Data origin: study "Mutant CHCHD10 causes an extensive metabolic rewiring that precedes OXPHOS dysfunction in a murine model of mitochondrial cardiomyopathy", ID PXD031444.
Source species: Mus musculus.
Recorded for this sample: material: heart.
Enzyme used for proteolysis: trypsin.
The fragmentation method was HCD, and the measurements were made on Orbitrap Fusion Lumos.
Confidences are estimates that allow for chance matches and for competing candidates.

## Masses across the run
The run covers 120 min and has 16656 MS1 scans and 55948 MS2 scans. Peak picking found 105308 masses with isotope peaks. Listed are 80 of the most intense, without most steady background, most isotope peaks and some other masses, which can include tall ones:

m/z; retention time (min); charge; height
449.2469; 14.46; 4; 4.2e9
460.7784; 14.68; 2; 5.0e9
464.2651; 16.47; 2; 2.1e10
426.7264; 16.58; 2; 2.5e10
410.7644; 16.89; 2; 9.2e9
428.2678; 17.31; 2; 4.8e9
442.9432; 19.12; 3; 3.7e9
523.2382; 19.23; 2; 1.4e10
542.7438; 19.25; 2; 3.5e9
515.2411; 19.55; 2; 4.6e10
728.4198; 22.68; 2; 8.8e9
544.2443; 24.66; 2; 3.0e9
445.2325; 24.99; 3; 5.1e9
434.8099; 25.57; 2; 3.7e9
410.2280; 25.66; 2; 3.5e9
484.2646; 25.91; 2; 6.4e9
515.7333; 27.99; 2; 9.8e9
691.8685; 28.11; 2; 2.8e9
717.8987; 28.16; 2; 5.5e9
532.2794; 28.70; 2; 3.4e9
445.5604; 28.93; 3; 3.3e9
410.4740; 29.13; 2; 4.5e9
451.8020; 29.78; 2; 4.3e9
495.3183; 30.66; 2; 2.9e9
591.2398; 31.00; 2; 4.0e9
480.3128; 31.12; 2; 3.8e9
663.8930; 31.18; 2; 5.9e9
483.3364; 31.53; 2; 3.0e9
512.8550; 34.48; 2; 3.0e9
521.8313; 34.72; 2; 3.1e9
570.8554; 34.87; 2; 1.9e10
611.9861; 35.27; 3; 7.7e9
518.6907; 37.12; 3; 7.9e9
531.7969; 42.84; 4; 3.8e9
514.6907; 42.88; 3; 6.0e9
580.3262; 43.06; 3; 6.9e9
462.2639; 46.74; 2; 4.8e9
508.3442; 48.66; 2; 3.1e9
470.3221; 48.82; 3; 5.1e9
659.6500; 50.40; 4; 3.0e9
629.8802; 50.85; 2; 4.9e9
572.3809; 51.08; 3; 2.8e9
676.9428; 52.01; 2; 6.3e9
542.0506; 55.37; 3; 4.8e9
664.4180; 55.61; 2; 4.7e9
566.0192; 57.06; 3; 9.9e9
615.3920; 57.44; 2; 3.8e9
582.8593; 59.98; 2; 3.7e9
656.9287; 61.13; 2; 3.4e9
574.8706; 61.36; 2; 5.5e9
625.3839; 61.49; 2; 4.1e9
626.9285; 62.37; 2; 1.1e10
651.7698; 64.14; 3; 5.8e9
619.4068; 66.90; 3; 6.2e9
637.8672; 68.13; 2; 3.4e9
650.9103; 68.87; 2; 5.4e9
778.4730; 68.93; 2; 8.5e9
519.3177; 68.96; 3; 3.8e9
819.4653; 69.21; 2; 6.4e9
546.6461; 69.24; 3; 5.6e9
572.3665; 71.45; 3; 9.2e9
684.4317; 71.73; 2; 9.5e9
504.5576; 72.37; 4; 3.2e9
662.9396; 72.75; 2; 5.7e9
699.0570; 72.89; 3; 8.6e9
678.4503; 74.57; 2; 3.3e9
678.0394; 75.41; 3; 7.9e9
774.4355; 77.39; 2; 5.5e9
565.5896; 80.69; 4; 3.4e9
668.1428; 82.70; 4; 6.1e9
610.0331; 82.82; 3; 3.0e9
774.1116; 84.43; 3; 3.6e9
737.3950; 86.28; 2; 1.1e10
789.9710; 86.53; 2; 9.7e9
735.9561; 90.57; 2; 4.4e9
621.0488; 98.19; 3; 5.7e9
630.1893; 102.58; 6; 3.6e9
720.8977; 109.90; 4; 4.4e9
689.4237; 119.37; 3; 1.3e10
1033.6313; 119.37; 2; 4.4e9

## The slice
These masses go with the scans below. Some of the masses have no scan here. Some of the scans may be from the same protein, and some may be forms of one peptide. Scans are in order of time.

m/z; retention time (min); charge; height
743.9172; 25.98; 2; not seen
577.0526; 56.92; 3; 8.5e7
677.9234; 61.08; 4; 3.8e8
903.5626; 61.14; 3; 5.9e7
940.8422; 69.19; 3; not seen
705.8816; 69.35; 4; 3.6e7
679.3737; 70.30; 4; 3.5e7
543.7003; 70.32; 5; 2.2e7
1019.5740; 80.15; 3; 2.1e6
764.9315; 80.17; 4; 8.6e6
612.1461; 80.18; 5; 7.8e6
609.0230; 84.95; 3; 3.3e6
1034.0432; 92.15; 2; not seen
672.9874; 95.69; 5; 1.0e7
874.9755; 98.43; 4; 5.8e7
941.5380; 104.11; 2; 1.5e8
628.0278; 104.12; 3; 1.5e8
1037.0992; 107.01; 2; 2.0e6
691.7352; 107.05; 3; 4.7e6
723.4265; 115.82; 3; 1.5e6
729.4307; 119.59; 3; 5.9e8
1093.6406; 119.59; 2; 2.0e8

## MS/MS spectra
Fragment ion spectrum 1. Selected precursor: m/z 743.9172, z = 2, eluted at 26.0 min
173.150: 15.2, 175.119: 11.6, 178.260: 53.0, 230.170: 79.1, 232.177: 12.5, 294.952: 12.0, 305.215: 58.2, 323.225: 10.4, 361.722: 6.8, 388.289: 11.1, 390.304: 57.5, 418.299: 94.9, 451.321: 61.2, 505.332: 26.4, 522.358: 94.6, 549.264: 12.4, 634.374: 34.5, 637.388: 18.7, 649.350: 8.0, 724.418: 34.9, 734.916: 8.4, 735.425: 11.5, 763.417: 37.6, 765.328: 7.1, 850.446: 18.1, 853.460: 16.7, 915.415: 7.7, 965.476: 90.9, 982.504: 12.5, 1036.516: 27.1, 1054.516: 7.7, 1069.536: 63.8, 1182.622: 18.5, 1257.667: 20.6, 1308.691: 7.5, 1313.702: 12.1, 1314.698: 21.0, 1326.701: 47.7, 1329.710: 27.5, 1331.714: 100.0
Peak identities: 451.321 = y1, 522.358 = y2, 637.388 = y3, 724.418 = y4, 853.460 = y5, 982.504 = y6, 1069.536 = y7, 418.299 = b1, 505.332 = b2, 634.374 = b3, 763.417 = b4, 850.446 = b5, 965.476 = b6, 1036.516 = b7, 390.304 = a1, 735.425 = a4, 734.916 = precursor-H2O++, 305.215 = intact tag
Possible sequences:
1) [TMTpro]-ISEQ[Deamidated]SDAK[TMTpro] - near certain
From: ATP synthase F(1) complex subunit alpha, mitochondrial (Atp5f1a, Q03265)

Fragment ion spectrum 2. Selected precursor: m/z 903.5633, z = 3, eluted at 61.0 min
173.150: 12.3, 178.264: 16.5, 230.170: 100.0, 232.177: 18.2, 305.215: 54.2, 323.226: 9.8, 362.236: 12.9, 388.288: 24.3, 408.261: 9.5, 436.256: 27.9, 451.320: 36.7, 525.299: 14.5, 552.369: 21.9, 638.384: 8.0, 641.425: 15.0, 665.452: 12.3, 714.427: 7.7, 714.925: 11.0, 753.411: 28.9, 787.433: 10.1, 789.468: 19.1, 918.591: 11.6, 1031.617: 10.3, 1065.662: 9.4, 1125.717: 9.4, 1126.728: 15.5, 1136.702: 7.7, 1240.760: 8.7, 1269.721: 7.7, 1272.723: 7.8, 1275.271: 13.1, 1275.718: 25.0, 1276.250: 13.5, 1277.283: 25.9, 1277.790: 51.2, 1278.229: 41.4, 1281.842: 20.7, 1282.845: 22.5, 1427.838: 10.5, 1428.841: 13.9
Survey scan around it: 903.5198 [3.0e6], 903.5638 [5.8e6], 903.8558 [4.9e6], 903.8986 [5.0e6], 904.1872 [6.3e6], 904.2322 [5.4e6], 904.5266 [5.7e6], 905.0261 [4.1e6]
Peak identities: 451.320 = y1, 552.369 = y2, 665.452 = y3, 1281.842 = y6, 641.425 = y6++, 362.236 = b1, 525.299 = b2, 638.384 = b3, 753.411 = b4, 1427.838 = b7, 714.427 = b7++, 305.215 = intact tag, 714.925 = b7++ 13C, 1282.845 = y6 13C, 1428.841 = b7 13C
Possible sequences:
1) [TMTpro]-GYLDK[TMTpro]LEPSK[TMTpro]ITK[TMTpro] - near certain
From: ATP synthase F(1) complex subunit alpha, mitochondrial (Atp5f1a, Q03265)

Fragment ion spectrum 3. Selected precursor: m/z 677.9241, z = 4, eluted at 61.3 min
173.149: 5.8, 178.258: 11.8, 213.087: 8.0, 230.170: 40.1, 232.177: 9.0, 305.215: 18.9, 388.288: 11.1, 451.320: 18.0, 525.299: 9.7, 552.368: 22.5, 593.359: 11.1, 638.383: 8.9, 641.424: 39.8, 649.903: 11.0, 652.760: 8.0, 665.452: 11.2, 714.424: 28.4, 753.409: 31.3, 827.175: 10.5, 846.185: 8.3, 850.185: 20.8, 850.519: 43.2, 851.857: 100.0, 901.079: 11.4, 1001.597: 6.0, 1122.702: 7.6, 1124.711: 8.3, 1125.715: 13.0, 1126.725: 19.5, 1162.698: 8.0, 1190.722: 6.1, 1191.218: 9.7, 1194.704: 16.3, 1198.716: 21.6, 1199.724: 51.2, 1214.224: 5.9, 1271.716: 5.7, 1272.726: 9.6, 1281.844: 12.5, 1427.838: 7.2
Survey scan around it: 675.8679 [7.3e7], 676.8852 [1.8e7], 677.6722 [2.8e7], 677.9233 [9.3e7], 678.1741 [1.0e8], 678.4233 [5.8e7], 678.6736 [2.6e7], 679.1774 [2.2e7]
Same neutral mass as scan 2, in a different charge state and at about the same time. Shared peaks include scan 2's b4, b7, b7++, y1, y2, y3, y6 and y6++.
Peak identities: 451.320 = y1, 552.368 = y2, 665.452 = y3, 1281.844 = y6, 641.424 = y6++, 652.760 = y9+++, 525.299 = b2, 638.383 = b3, 753.409 = b4, 593.359 = b5++, 649.903 = b6++, 1427.838 = b7, 714.424 = b7++, 305.215 = intact tag
Possible sequences:
1) [TMTpro]-GYLDK[TMTpro]LEPSK[TMTpro]ITK[TMTpro] - near certain
From: ATP synthase F(1) complex subunit alpha, mitochondrial (Atp5f1a, Q03265)

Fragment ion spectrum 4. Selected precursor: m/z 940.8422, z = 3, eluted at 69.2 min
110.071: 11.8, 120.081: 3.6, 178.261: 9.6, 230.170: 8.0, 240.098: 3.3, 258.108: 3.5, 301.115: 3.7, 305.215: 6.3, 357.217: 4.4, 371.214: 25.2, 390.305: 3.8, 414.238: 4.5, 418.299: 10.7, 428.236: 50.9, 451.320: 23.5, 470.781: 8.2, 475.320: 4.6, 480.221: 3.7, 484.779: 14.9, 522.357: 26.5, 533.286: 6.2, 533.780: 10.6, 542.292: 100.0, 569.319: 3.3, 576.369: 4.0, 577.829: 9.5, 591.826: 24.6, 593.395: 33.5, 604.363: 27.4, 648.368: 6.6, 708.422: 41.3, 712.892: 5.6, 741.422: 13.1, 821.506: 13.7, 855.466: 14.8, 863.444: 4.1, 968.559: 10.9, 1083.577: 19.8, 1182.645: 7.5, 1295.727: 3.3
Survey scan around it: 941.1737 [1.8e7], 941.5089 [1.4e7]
Peak identities: 451.320 = y1, 522.357 = y2, 593.395 = y3, 418.299 = b1, 475.320 = b2, 604.363 = b3, 741.422 = b4, 371.214 = b4++, 855.466 = b5, 428.236 = b5++, 484.779 = b6++, 1083.577 = b7, 542.292 = b7++, 1182.645 = b8, 591.826 = b8++, 1295.727 = b9, 648.368 = b9++, 712.892 = b10++, 533.286 = b7-H2O++, 533.780 = b7-NH3++, 390.305 = a1, 576.369 = a3, 240.098 = internal-EQ-H2O, 258.108 = internal-EQ, 301.115 = internal-EGN, 480.221 = internal-HNID, 110.071 = imm H, 120.081 = imm F, 305.215 = intact tag
Possible sequences:
1) [TMTpro]-LGEHNIDVLEGNEQFINAAK[TMTpro] with an M+1 precursor - very likely
From: Trypsin (P00761, Sus scrofa), a common contaminant

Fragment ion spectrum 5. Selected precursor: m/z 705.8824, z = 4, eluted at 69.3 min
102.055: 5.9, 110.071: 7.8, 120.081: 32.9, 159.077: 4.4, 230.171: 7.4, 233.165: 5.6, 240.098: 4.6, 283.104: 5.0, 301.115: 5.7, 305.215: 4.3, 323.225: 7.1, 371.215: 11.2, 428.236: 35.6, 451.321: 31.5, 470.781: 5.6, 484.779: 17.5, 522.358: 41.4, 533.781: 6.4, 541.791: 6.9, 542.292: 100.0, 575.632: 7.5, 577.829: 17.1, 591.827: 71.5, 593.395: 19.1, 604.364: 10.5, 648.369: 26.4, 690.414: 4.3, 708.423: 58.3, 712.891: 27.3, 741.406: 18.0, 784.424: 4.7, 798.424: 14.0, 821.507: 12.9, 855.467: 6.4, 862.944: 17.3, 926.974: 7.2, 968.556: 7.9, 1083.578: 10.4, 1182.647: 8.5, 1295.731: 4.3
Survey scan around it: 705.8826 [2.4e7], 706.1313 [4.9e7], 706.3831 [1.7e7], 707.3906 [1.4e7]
Peak identities: 451.321 = y1, 522.358 = y2, 593.395 = y3, 604.364 = b3, 371.215 = b4++, 855.467 = b5, 428.236 = b5++, 968.556 = b6, 484.779 = b6++, 1083.578 = b7, 542.292 = b7++, 1182.647 = b8, 591.827 = b8++, 1295.731 = b9, 648.369 = b9++, 712.891 = b10++, 741.406 = b11++, 798.424 = b12++, 862.944 = b13++, 926.974 = b14++, 690.414 = y4-NH3, 533.781 = b7-NH3++, 283.104 = internal-EGN-H2O, 301.115 = internal-EGN, 102.055 = imm E, 110.071 = imm H, 120.081 = imm F, 305.215 = intact tag
Possible sequences:
1) [TMTpro]-LGEHNIDVLEGNEQFINAAK[TMTpro] with an M+1 precursor - very likely
From: Trypsin (P00761, Sus scrofa), a common contaminant

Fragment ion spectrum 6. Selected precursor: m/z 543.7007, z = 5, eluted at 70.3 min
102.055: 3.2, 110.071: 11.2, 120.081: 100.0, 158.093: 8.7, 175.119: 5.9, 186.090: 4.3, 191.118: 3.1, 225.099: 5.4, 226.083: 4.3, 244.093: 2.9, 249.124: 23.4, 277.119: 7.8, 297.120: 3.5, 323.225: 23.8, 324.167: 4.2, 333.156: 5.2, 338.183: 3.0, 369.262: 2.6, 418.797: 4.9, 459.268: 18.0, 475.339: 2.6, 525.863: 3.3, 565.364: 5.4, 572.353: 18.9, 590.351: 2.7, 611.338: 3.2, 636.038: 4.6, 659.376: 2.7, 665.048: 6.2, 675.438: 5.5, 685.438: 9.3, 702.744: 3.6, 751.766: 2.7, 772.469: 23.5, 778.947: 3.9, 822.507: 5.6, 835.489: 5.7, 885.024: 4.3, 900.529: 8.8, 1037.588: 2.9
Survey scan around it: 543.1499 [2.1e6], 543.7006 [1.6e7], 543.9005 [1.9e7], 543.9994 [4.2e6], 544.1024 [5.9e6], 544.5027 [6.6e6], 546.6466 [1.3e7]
Peak identities: 175.119 = y1, 459.268 = y4, 572.353 = y5, 685.438 = y6, 772.469 = y7, 900.529 = y8, 1037.588 = y9, 158.093 = y1-NH3, 186.090 = internal-NA, 225.099 = internal-SH, 226.083 = internal-EN-H2O, 244.093 = internal-EN, 324.167 = internal-SHV, 333.156 = internal-NAF, 338.183 = internal-LSH, 102.055 = imm E, 110.071 = imm H, 120.081 = imm F
Possible sequences:
1) [TMTpro]-FENAFLSHVISQHQSLLGNIR - very likely
From: ATP synthase F(1) complex subunit alpha, mitochondrial (Atp5f1a, Q03265)

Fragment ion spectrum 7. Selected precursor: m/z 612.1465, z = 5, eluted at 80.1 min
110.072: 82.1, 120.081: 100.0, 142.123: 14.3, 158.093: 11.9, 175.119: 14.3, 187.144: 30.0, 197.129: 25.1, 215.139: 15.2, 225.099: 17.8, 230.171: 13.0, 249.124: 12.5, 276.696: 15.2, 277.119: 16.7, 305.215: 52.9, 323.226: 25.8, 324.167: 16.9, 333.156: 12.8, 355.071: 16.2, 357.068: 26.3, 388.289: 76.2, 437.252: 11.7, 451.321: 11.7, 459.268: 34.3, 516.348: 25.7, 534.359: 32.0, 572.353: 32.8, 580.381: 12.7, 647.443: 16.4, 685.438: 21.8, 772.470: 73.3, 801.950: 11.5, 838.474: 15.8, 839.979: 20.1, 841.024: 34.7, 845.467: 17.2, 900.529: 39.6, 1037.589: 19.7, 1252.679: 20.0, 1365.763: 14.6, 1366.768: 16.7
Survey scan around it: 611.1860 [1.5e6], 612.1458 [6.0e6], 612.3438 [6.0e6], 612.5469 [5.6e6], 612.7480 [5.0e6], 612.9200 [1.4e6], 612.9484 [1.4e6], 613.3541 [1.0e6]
Compared with scan 6, the neutral mass is about 342.23 Da heavier. Shared peaks include scan 6's y1, y4, y5, y6, y7 and y8.
Peak identities: 175.119 = y1, 459.268 = y4, 572.353 = y5, 685.438 = y6, 772.470 = y7, 900.529 = y8, 1252.679 = y11, 1365.763 = y12, 215.139 = b2, 647.443 = b3, 1037.589 = b6, 158.093 = y1-NH3, 197.129 = b2-H2O, 187.144 = a2, 225.099 = internal-SH, 249.124 = internal-FE-CO, 277.119 = internal-FE, 324.167 = internal-SHV, 333.156 = internal-NAF, 437.252 = internal-LSHV, 516.348 = internal-TK[TMTpro]-H2O, 534.359 = internal-TK[TMTpro], 580.381 = internal-K[TMTpro]F, 110.072 = imm H, 120.081 = imm F, 305.215 = intact tag, 1366.768 = y12 13C
Possible sequences:
1) ITK[TMTpro]FENAFLSHVISQHQSLLGNIR - very likely
From: ATP synthase F(1) complex subunit alpha, mitochondrial (Atp5f1a, Q03265)

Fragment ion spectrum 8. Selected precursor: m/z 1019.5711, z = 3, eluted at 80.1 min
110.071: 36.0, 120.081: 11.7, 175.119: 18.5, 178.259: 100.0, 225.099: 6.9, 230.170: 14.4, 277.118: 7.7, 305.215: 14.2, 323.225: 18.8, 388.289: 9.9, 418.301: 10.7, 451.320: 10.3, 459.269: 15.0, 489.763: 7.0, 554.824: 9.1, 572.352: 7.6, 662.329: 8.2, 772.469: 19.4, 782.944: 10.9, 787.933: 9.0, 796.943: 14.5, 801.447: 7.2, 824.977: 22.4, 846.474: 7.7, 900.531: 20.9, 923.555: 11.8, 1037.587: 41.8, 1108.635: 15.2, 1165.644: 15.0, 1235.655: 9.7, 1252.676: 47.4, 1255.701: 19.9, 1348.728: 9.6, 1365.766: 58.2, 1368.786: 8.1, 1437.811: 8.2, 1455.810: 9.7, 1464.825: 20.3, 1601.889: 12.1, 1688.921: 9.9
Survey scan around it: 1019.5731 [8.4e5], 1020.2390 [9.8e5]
Same neutral mass as scan 7, at another charge and at about the same time. The peaks in common include scan 7's b6, y1, y4, y5, y7, y8, y11 and y12.
Peak identities: 175.119 = y1, 459.269 = y4, 572.352 = y5, 772.469 = y7, 900.531 = y8, 1165.644 = y10, 1252.676 = y11, 1365.766 = y12, 1464.825 = y13, 1601.889 = y14, 801.447 = y14++, 1688.921 = y15, 923.555 = b5, 1037.587 = b6, 1108.635 = b7, 554.824 = b7++, 1255.701 = b8, 1368.786 = b9, 1455.810 = b10, 796.943 = b11++, 846.474 = b12++, 1235.655 = y11-NH3, 1348.728 = y12-NH3, 1437.811 = b10-H2O, 787.933 = b11-H2O++, 225.099 = internal-SH, 277.118 = internal-FE, 110.071 = imm H, 120.081 = imm F, 305.215 = intact tag
Possible sequences:
1) ITK[TMTpro]FENAFLSHVISQHQSLLGNIR - near certain
From: ATP synthase F(1) complex subunit alpha, mitochondrial (Atp5f1a, Q03265)

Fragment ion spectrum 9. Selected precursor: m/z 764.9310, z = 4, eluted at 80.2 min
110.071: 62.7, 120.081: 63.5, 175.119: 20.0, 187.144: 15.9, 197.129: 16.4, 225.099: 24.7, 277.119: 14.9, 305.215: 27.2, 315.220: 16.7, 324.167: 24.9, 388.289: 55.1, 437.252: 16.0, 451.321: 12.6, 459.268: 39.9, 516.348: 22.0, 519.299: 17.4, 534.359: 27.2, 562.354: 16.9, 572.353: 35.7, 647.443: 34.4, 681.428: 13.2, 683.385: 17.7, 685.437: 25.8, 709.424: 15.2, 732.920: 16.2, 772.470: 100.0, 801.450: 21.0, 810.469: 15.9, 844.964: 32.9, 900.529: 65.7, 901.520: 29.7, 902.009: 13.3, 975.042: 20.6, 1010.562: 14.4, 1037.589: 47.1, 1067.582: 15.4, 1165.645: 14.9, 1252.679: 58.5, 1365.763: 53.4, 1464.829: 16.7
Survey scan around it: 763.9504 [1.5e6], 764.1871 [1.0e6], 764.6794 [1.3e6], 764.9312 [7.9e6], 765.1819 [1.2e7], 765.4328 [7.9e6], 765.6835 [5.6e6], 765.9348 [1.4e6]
Same neutral mass as scan 7, in a different charge state and at about the same time. Shared peaks include scan 7's y1, y4, y5, y6, y7, y8, y11 and y12.
Peak identities: 175.119 = y1, 459.268 = y4, 572.353 = y5, 685.437 = y6, 772.470 = y7, 900.529 = y8, 1165.645 = y10, 1252.679 = y11, 1365.763 = y12, 683.385 = y12++, 1464.829 = y13, 732.920 = y13++, 801.450 = y14++, 844.964 = y15++, 975.042 = y17++, 1067.582 = y19++, 647.443 = b3, 1037.589 = b6, 519.299 = b6++, 1010.562 = b15++, 197.129 = b2-H2O, 315.220 = b3-H2O++, 187.144 = a2, 225.099 = internal-SH, 277.119 = internal-FE, 324.167 = internal-SHV, 437.252 = internal-LSHV, 516.348 = internal-TK[TMTpro]-H2O, 534.359 = internal-TK[TMTpro], 681.428 = internal-TK[TMTpro]F, 709.424 = internal-K[TMTpro]FE, 810.469 = internal-TK[TMTpro]FE, 110.071 = imm H, 120.081 = imm F, 305.215 = intact tag
Possible sequences:
1) ITK[TMTpro]FENAFLSHVISQHQSLLGNIR - near certain
From: ATP synthase F(1) complex subunit alpha, mitochondrial (Atp5f1a, Q03265)

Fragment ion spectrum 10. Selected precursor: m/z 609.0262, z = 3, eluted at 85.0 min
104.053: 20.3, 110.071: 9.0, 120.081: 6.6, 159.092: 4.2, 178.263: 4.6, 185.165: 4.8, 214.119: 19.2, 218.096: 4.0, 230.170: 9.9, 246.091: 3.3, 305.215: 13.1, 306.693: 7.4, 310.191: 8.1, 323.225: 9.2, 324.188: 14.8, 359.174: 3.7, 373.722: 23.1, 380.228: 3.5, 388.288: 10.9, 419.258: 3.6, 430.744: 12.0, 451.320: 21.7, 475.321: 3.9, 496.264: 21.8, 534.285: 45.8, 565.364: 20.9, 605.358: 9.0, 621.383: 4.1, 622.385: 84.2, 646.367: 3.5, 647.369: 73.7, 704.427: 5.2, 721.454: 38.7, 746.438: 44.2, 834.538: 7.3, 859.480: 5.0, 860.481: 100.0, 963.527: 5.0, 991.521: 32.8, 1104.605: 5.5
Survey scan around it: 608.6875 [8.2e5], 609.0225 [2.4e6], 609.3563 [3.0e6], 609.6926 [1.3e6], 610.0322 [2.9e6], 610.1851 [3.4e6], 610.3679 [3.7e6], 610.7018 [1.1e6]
Peak identities: 451.320 = y1, 565.364 = y2, 622.385 = y3, 721.454 = y4, 834.538 = y5, 419.258 = b1, 534.285 = b2, 647.369 = b3, 746.438 = b4, 860.481 = b5, 991.521 = b6, 1104.605 = b7, 605.358 = y3-NH3, 704.427 = y4-NH3, 963.527 = a6, 214.119 = internal-VN, 218.096 = internal-NM-CO, 246.091 = internal-NM, 359.174 = internal-NML, 104.053 = imm M, 305.215 = intact tag
Possible sequences:
1) [TMTpro]-NDIVNMLVGNK[TMTpro] - very likely
From: Ras-related protein Rab-18 (Rab18, P35293)

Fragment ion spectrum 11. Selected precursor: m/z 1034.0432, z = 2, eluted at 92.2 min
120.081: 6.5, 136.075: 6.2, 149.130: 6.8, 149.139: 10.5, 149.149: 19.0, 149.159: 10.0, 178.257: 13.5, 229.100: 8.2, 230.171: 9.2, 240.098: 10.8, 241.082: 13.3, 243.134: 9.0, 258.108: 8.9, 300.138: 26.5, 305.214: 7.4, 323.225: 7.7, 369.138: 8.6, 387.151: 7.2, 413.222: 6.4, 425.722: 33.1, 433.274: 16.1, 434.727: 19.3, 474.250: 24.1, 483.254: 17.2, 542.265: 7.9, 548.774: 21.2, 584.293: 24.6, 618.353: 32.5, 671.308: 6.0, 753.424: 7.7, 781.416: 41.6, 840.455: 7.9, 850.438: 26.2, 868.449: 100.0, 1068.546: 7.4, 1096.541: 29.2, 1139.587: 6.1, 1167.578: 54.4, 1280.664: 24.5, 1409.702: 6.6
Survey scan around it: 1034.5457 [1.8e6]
Peak identities: 433.274 = b1, 618.353 = b3, 781.416 = b4, 868.449 = b5, 1096.541 = b7, 1167.578 = b8, 1280.664 = b9, 1409.702 = b10, 850.438 = b5-H2O, 753.424 = a4, 840.455 = a5, 1068.546 = a7, 1139.587 = a8, 229.100 = internal-PM, 240.098 = internal-EQ-H2O, 243.134 = internal-IE, 258.108 = internal-EQ, 300.138 = internal-PMA, 369.138 = internal-EEQ-H2O, 387.151 = internal-EEQ, 413.222 = internal-PMAI, 542.265 = internal-PMAIE, 671.308 = internal-PMAIEE, 136.075 = imm Y, 305.214 = intact tag
Possible sequences:
1) [TMTpro]-QGQYSPMAIEEQVAVI - near certain
From: ATP synthase F(1) complex subunit alpha, mitochondrial (Atp5f1a, Q03265)

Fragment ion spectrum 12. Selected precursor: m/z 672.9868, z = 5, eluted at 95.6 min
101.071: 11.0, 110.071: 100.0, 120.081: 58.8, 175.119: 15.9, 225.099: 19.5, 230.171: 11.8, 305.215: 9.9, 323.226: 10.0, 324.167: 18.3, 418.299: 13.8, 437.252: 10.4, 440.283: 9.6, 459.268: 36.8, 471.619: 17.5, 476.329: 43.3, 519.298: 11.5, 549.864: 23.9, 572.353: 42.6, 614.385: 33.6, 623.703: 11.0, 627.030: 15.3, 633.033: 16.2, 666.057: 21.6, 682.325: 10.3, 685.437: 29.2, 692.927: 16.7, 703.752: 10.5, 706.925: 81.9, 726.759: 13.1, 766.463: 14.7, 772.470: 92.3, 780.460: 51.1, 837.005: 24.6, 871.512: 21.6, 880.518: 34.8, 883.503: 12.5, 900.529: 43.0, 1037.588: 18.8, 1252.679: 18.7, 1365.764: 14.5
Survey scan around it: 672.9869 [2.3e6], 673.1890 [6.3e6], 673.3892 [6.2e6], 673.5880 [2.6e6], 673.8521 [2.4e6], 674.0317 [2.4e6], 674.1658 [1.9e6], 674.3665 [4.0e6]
Compared with scan 7, the neutral mass is about 304.20 Da heavier. Shared peaks include scan 7's y1, y4, y5, y6, y7, y8, y11 and y12.
Peak identities: 175.119 = y1, 459.268 = y4, 572.353 = y5, 685.437 = y6, 772.470 = y7, 900.529 = y8, 1037.588 = y9, 519.298 = y9++, 1252.679 = y11, 1365.764 = y12, 418.299 = b1, 476.329 = b3++, 549.864 = b4++, 614.385 = b5++, 706.925 = b7++, 780.460 = b8++, 837.005 = b9++, 880.518 = b10++, 633.033 = b11+++, 666.057 = b12+++, 703.752 = b13+++, 883.503 = y8-NH3, 871.512 = b10-H2O++, 225.099 = internal-SH, 324.167 = internal-SHV, 437.252 = internal-LSHV, 101.071 = imm Q, 110.071 = imm H, 120.081 = imm F, 305.215 = intact tag
Possible sequences:
1) [TMTpro]-ITK[TMTpro]FENAFLSHVISQHQSLLGNIR - near certain
From: ATP synthase F(1) complex subunit alpha, mitochondrial (Atp5f1a, Q03265)

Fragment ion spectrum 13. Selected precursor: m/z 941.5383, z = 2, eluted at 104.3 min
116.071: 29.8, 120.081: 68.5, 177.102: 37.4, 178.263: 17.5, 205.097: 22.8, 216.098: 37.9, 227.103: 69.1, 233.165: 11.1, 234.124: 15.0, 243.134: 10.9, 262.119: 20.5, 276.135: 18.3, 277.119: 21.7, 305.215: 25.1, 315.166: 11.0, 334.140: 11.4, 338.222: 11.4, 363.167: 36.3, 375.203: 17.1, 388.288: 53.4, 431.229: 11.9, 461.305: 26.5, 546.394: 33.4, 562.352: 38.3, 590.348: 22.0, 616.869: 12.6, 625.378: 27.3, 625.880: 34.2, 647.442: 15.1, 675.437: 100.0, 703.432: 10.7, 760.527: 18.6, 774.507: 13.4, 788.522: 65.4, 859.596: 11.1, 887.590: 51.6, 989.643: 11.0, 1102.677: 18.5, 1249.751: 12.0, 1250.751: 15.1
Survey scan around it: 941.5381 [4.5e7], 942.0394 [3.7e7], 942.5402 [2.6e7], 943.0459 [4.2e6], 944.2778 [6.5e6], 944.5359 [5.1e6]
Peak identities: 116.071 = y1, 546.394 = b2, 675.437 = b3, 788.522 = b4, 887.590 = b5, 1102.677 = b7, 1249.751 = b8, 625.378 = b8++, 227.103 = y2-H2O, 616.869 = b8-NH3++, 647.442 = a3, 760.527 = a4, 859.596 = a5, 177.102 = internal-GF-CO, 205.097 = internal-GF, 216.098 = internal-TN, 234.124 = internal-NF-CO, 243.134 = internal-EI, 262.119 = internal-NF, 276.135 = internal-AGF, 277.119 = internal-FE, 315.166 = internal-VTN, 334.140 = internal-GFE, 363.167 = internal-TNF, 375.203 = internal-NFL, 562.352 = internal-K[TMTpro]E, 774.507 = internal-K[TMTpro]EIV, 120.081 = imm F, 305.215 = intact tag, 625.880 = b8++ 13C, 1250.751 = b8 13C
Possible sequences:
1) LK[TMTpro]EIVTNFLAGFEP - near certain
From: ATP synthase F(1) complex subunit alpha, mitochondrial (Atp5f1a, Q03265)

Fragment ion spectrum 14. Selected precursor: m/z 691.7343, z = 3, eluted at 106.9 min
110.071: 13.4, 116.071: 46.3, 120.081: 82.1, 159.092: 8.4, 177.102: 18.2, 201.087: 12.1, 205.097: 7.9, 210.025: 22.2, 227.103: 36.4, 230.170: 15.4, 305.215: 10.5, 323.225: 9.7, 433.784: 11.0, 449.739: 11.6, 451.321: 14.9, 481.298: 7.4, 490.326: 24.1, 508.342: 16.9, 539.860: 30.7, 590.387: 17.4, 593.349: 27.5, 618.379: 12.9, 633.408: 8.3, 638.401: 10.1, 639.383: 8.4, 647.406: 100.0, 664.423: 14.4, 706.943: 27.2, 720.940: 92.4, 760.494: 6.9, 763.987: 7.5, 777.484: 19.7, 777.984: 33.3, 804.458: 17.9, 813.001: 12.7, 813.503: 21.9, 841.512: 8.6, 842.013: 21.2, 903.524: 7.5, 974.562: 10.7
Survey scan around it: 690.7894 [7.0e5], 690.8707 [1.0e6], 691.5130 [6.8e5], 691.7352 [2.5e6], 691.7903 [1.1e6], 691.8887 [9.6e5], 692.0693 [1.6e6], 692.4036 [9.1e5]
Peak identities: 116.071 = y1, 433.784 = b2++, 490.326 = b3++, 539.860 = b4++, 590.387 = b5++, 647.406 = b6++, 720.940 = b7++, 777.484 = b8++, 813.001 = b9++, 841.512 = b10++, 227.103 = y2-H2O, 638.401 = b6-H2O++, 177.102 = internal-GF-CO, 205.097 = internal-GF, 120.081 = imm F, 305.215 = intact tag, 777.984 = b8++ 13C, 813.503 = b9++ 13C
Possible sequences:
1) [TMTpro]-K[TMTpro]EIVTNFLAGFEP - near certain
From: ATP synthase F(1) complex subunit alpha, mitochondrial (Atp5f1a, Q03265)

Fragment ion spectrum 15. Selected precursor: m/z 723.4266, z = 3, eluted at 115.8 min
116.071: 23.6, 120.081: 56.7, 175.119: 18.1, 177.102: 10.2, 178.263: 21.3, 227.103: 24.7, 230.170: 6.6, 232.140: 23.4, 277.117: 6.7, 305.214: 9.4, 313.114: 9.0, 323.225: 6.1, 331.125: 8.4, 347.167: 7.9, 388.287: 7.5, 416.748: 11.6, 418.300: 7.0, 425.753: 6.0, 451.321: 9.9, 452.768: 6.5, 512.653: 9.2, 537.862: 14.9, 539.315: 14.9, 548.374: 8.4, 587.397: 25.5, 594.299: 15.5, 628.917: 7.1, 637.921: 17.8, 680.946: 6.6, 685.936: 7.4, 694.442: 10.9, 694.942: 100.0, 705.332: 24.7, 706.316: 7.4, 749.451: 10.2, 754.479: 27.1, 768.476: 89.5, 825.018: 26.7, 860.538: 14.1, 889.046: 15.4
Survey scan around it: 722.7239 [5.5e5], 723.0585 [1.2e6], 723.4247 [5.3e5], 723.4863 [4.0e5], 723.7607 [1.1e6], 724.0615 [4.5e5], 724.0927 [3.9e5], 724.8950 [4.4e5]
Against scan 14, this peptide measures about 95.08 Da heavier. The peaks in common include scan 14's y1. Shifted by that mass, divided by the ion's charge: scan 14's b3++ to 537.862 (b4++ here), b4++ to 587.397 (b5++ here), b5++ to 637.921 (b6++ here), b6++ to 694.942 (b7++ here), b7++ to 768.476 (b8++ here).
Peak identities: 116.071 = y1, 418.300 = b1, 537.862 = b4++, 587.397 = b5++, 637.921 = b6++, 694.942 = b7++, 768.476 = b8++, 825.018 = b9++, 860.538 = b10++, 889.046 = b11++, 227.103 = y2-H2O, 628.917 = b6-H2O++, 685.936 = b7-H2O++, 277.117 = internal-FE, 120.081 = imm F, 305.214 = intact tag
Possible sequences:
1) [TMTpro]-LK[TMTpro]E[Dehydrated]IVTNFLAGFEP - very likely
From: ATP synthase F(1) complex subunit alpha, mitochondrial (Atp5f1a, Q03265)

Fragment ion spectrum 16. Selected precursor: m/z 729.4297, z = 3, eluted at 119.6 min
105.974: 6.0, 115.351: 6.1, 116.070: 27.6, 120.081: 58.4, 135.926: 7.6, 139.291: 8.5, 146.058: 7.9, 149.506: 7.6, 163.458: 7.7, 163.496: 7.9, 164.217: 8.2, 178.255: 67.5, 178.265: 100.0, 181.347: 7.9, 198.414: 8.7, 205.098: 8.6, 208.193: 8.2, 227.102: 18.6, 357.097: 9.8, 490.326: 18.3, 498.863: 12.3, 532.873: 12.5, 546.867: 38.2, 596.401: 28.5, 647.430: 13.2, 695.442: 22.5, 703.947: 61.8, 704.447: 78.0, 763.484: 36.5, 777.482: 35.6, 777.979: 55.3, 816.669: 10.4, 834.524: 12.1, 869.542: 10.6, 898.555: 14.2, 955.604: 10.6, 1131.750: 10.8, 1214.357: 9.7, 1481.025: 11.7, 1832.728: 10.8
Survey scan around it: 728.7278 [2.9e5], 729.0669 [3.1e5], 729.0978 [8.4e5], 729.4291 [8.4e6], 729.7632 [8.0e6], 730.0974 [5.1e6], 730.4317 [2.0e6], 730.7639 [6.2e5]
Compared with scan 15, the neutral mass is about 18.01 Da heavier. Recurring here: scan 15's y1. Moved by the same mass, divided by the ion's charge: that scan's b4++ to 546.867, b5++ to 596.401, b7++ to 703.947, b8++ to 777.482, b10++ to 869.542.
Peak identities: 116.070 = y1, 490.326 = b3++, 546.867 = b4++, 596.401 = b5++, 703.947 = b7++, 777.482 = b8++, 869.542 = b10++, 227.102 = y2-H2O, 120.081 = imm F, 704.447 = b7++ 13C, 777.979 = b8++ 13C
Possible sequences:
1) [TMTpro]-LK[TMTpro]EIVTNFLAGFEP - near certain
From: ATP synthase F(1) complex subunit alpha, mitochondrial (Atp5f1a, Q03265)

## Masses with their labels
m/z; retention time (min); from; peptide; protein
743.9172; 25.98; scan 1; [TMTpro]-ISEQ[Deamidated]SDAK[TMTpro]; Atp5f1a
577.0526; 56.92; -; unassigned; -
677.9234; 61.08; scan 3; [TMTpro]-GYLDK[TMTpro]LEPSK[TMTpro]ITK[TMTpro]; Atp5f1a
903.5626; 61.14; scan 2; [TMTpro]-GYLDK[TMTpro]LEPSK[TMTpro]ITK[TMTpro]; Atp5f1a
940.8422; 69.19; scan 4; [TMTpro]-LGEHNIDVLEGNEQFINAAK[TMTpro] with an M+1 precursor; Trypsin (P00761) of Sus scrofa, a contaminant
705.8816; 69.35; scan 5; [TMTpro]-LGEHNIDVLEGNEQFINAAK[TMTpro] with an M+1 precursor; Trypsin (P00761) of Sus scrofa, a contaminant
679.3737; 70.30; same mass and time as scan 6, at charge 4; [TMTpro]-FENAFLSHVISQHQSLLGNIR; Atp5f1a
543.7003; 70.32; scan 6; [TMTpro]-FENAFLSHVISQHQSLLGNIR; Atp5f1a
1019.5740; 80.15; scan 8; ITK[TMTpro]FENAFLSHVISQHQSLLGNIR; Atp5f1a
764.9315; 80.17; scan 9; ITK[TMTpro]FENAFLSHVISQHQSLLGNIR; Atp5f1a
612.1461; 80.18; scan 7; ITK[TMTpro]FENAFLSHVISQHQSLLGNIR; Atp5f1a
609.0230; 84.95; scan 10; [TMTpro]-NDIVNMLVGNK[TMTpro]; Rab18
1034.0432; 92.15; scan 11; [TMTpro]-QGQYSPMAIEEQVAVI; Atp5f1a
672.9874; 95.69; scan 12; [TMTpro]-ITK[TMTpro]FENAFLSHVISQHQSLLGNIR; Atp5f1a
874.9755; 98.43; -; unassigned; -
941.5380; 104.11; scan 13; LK[TMTpro]EIVTNFLAGFEP; Atp5f1a
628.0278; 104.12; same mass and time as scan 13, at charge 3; LK[TMTpro]EIVTNFLAGFEP; Atp5f1a
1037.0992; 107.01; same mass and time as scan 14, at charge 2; [TMTpro]-K[TMTpro]EIVTNFLAGFEP; Atp5f1a
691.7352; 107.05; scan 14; [TMTpro]-K[TMTpro]EIVTNFLAGFEP; Atp5f1a
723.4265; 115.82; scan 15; [TMTpro]-LK[TMTpro]E[Dehydrated]IVTNFLAGFEP; Atp5f1a
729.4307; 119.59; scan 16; [TMTpro]-LK[TMTpro]EIVTNFLAGFEP; Atp5f1a
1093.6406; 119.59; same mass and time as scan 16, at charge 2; [TMTpro]-LK[TMTpro]EIVTNFLAGFEP; Atp5f1a

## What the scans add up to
- Scans 1, 2, 3, 6, 7, 8, 9, 11, 12, 13, 14, 15 and 16: 7 peptides of ATP synthase F(1) complex subunit alpha, mitochondrial (Atp5f1a, Q03265). These scans cover residues 473-488, 494-527 and 532-553 of its 553 residues.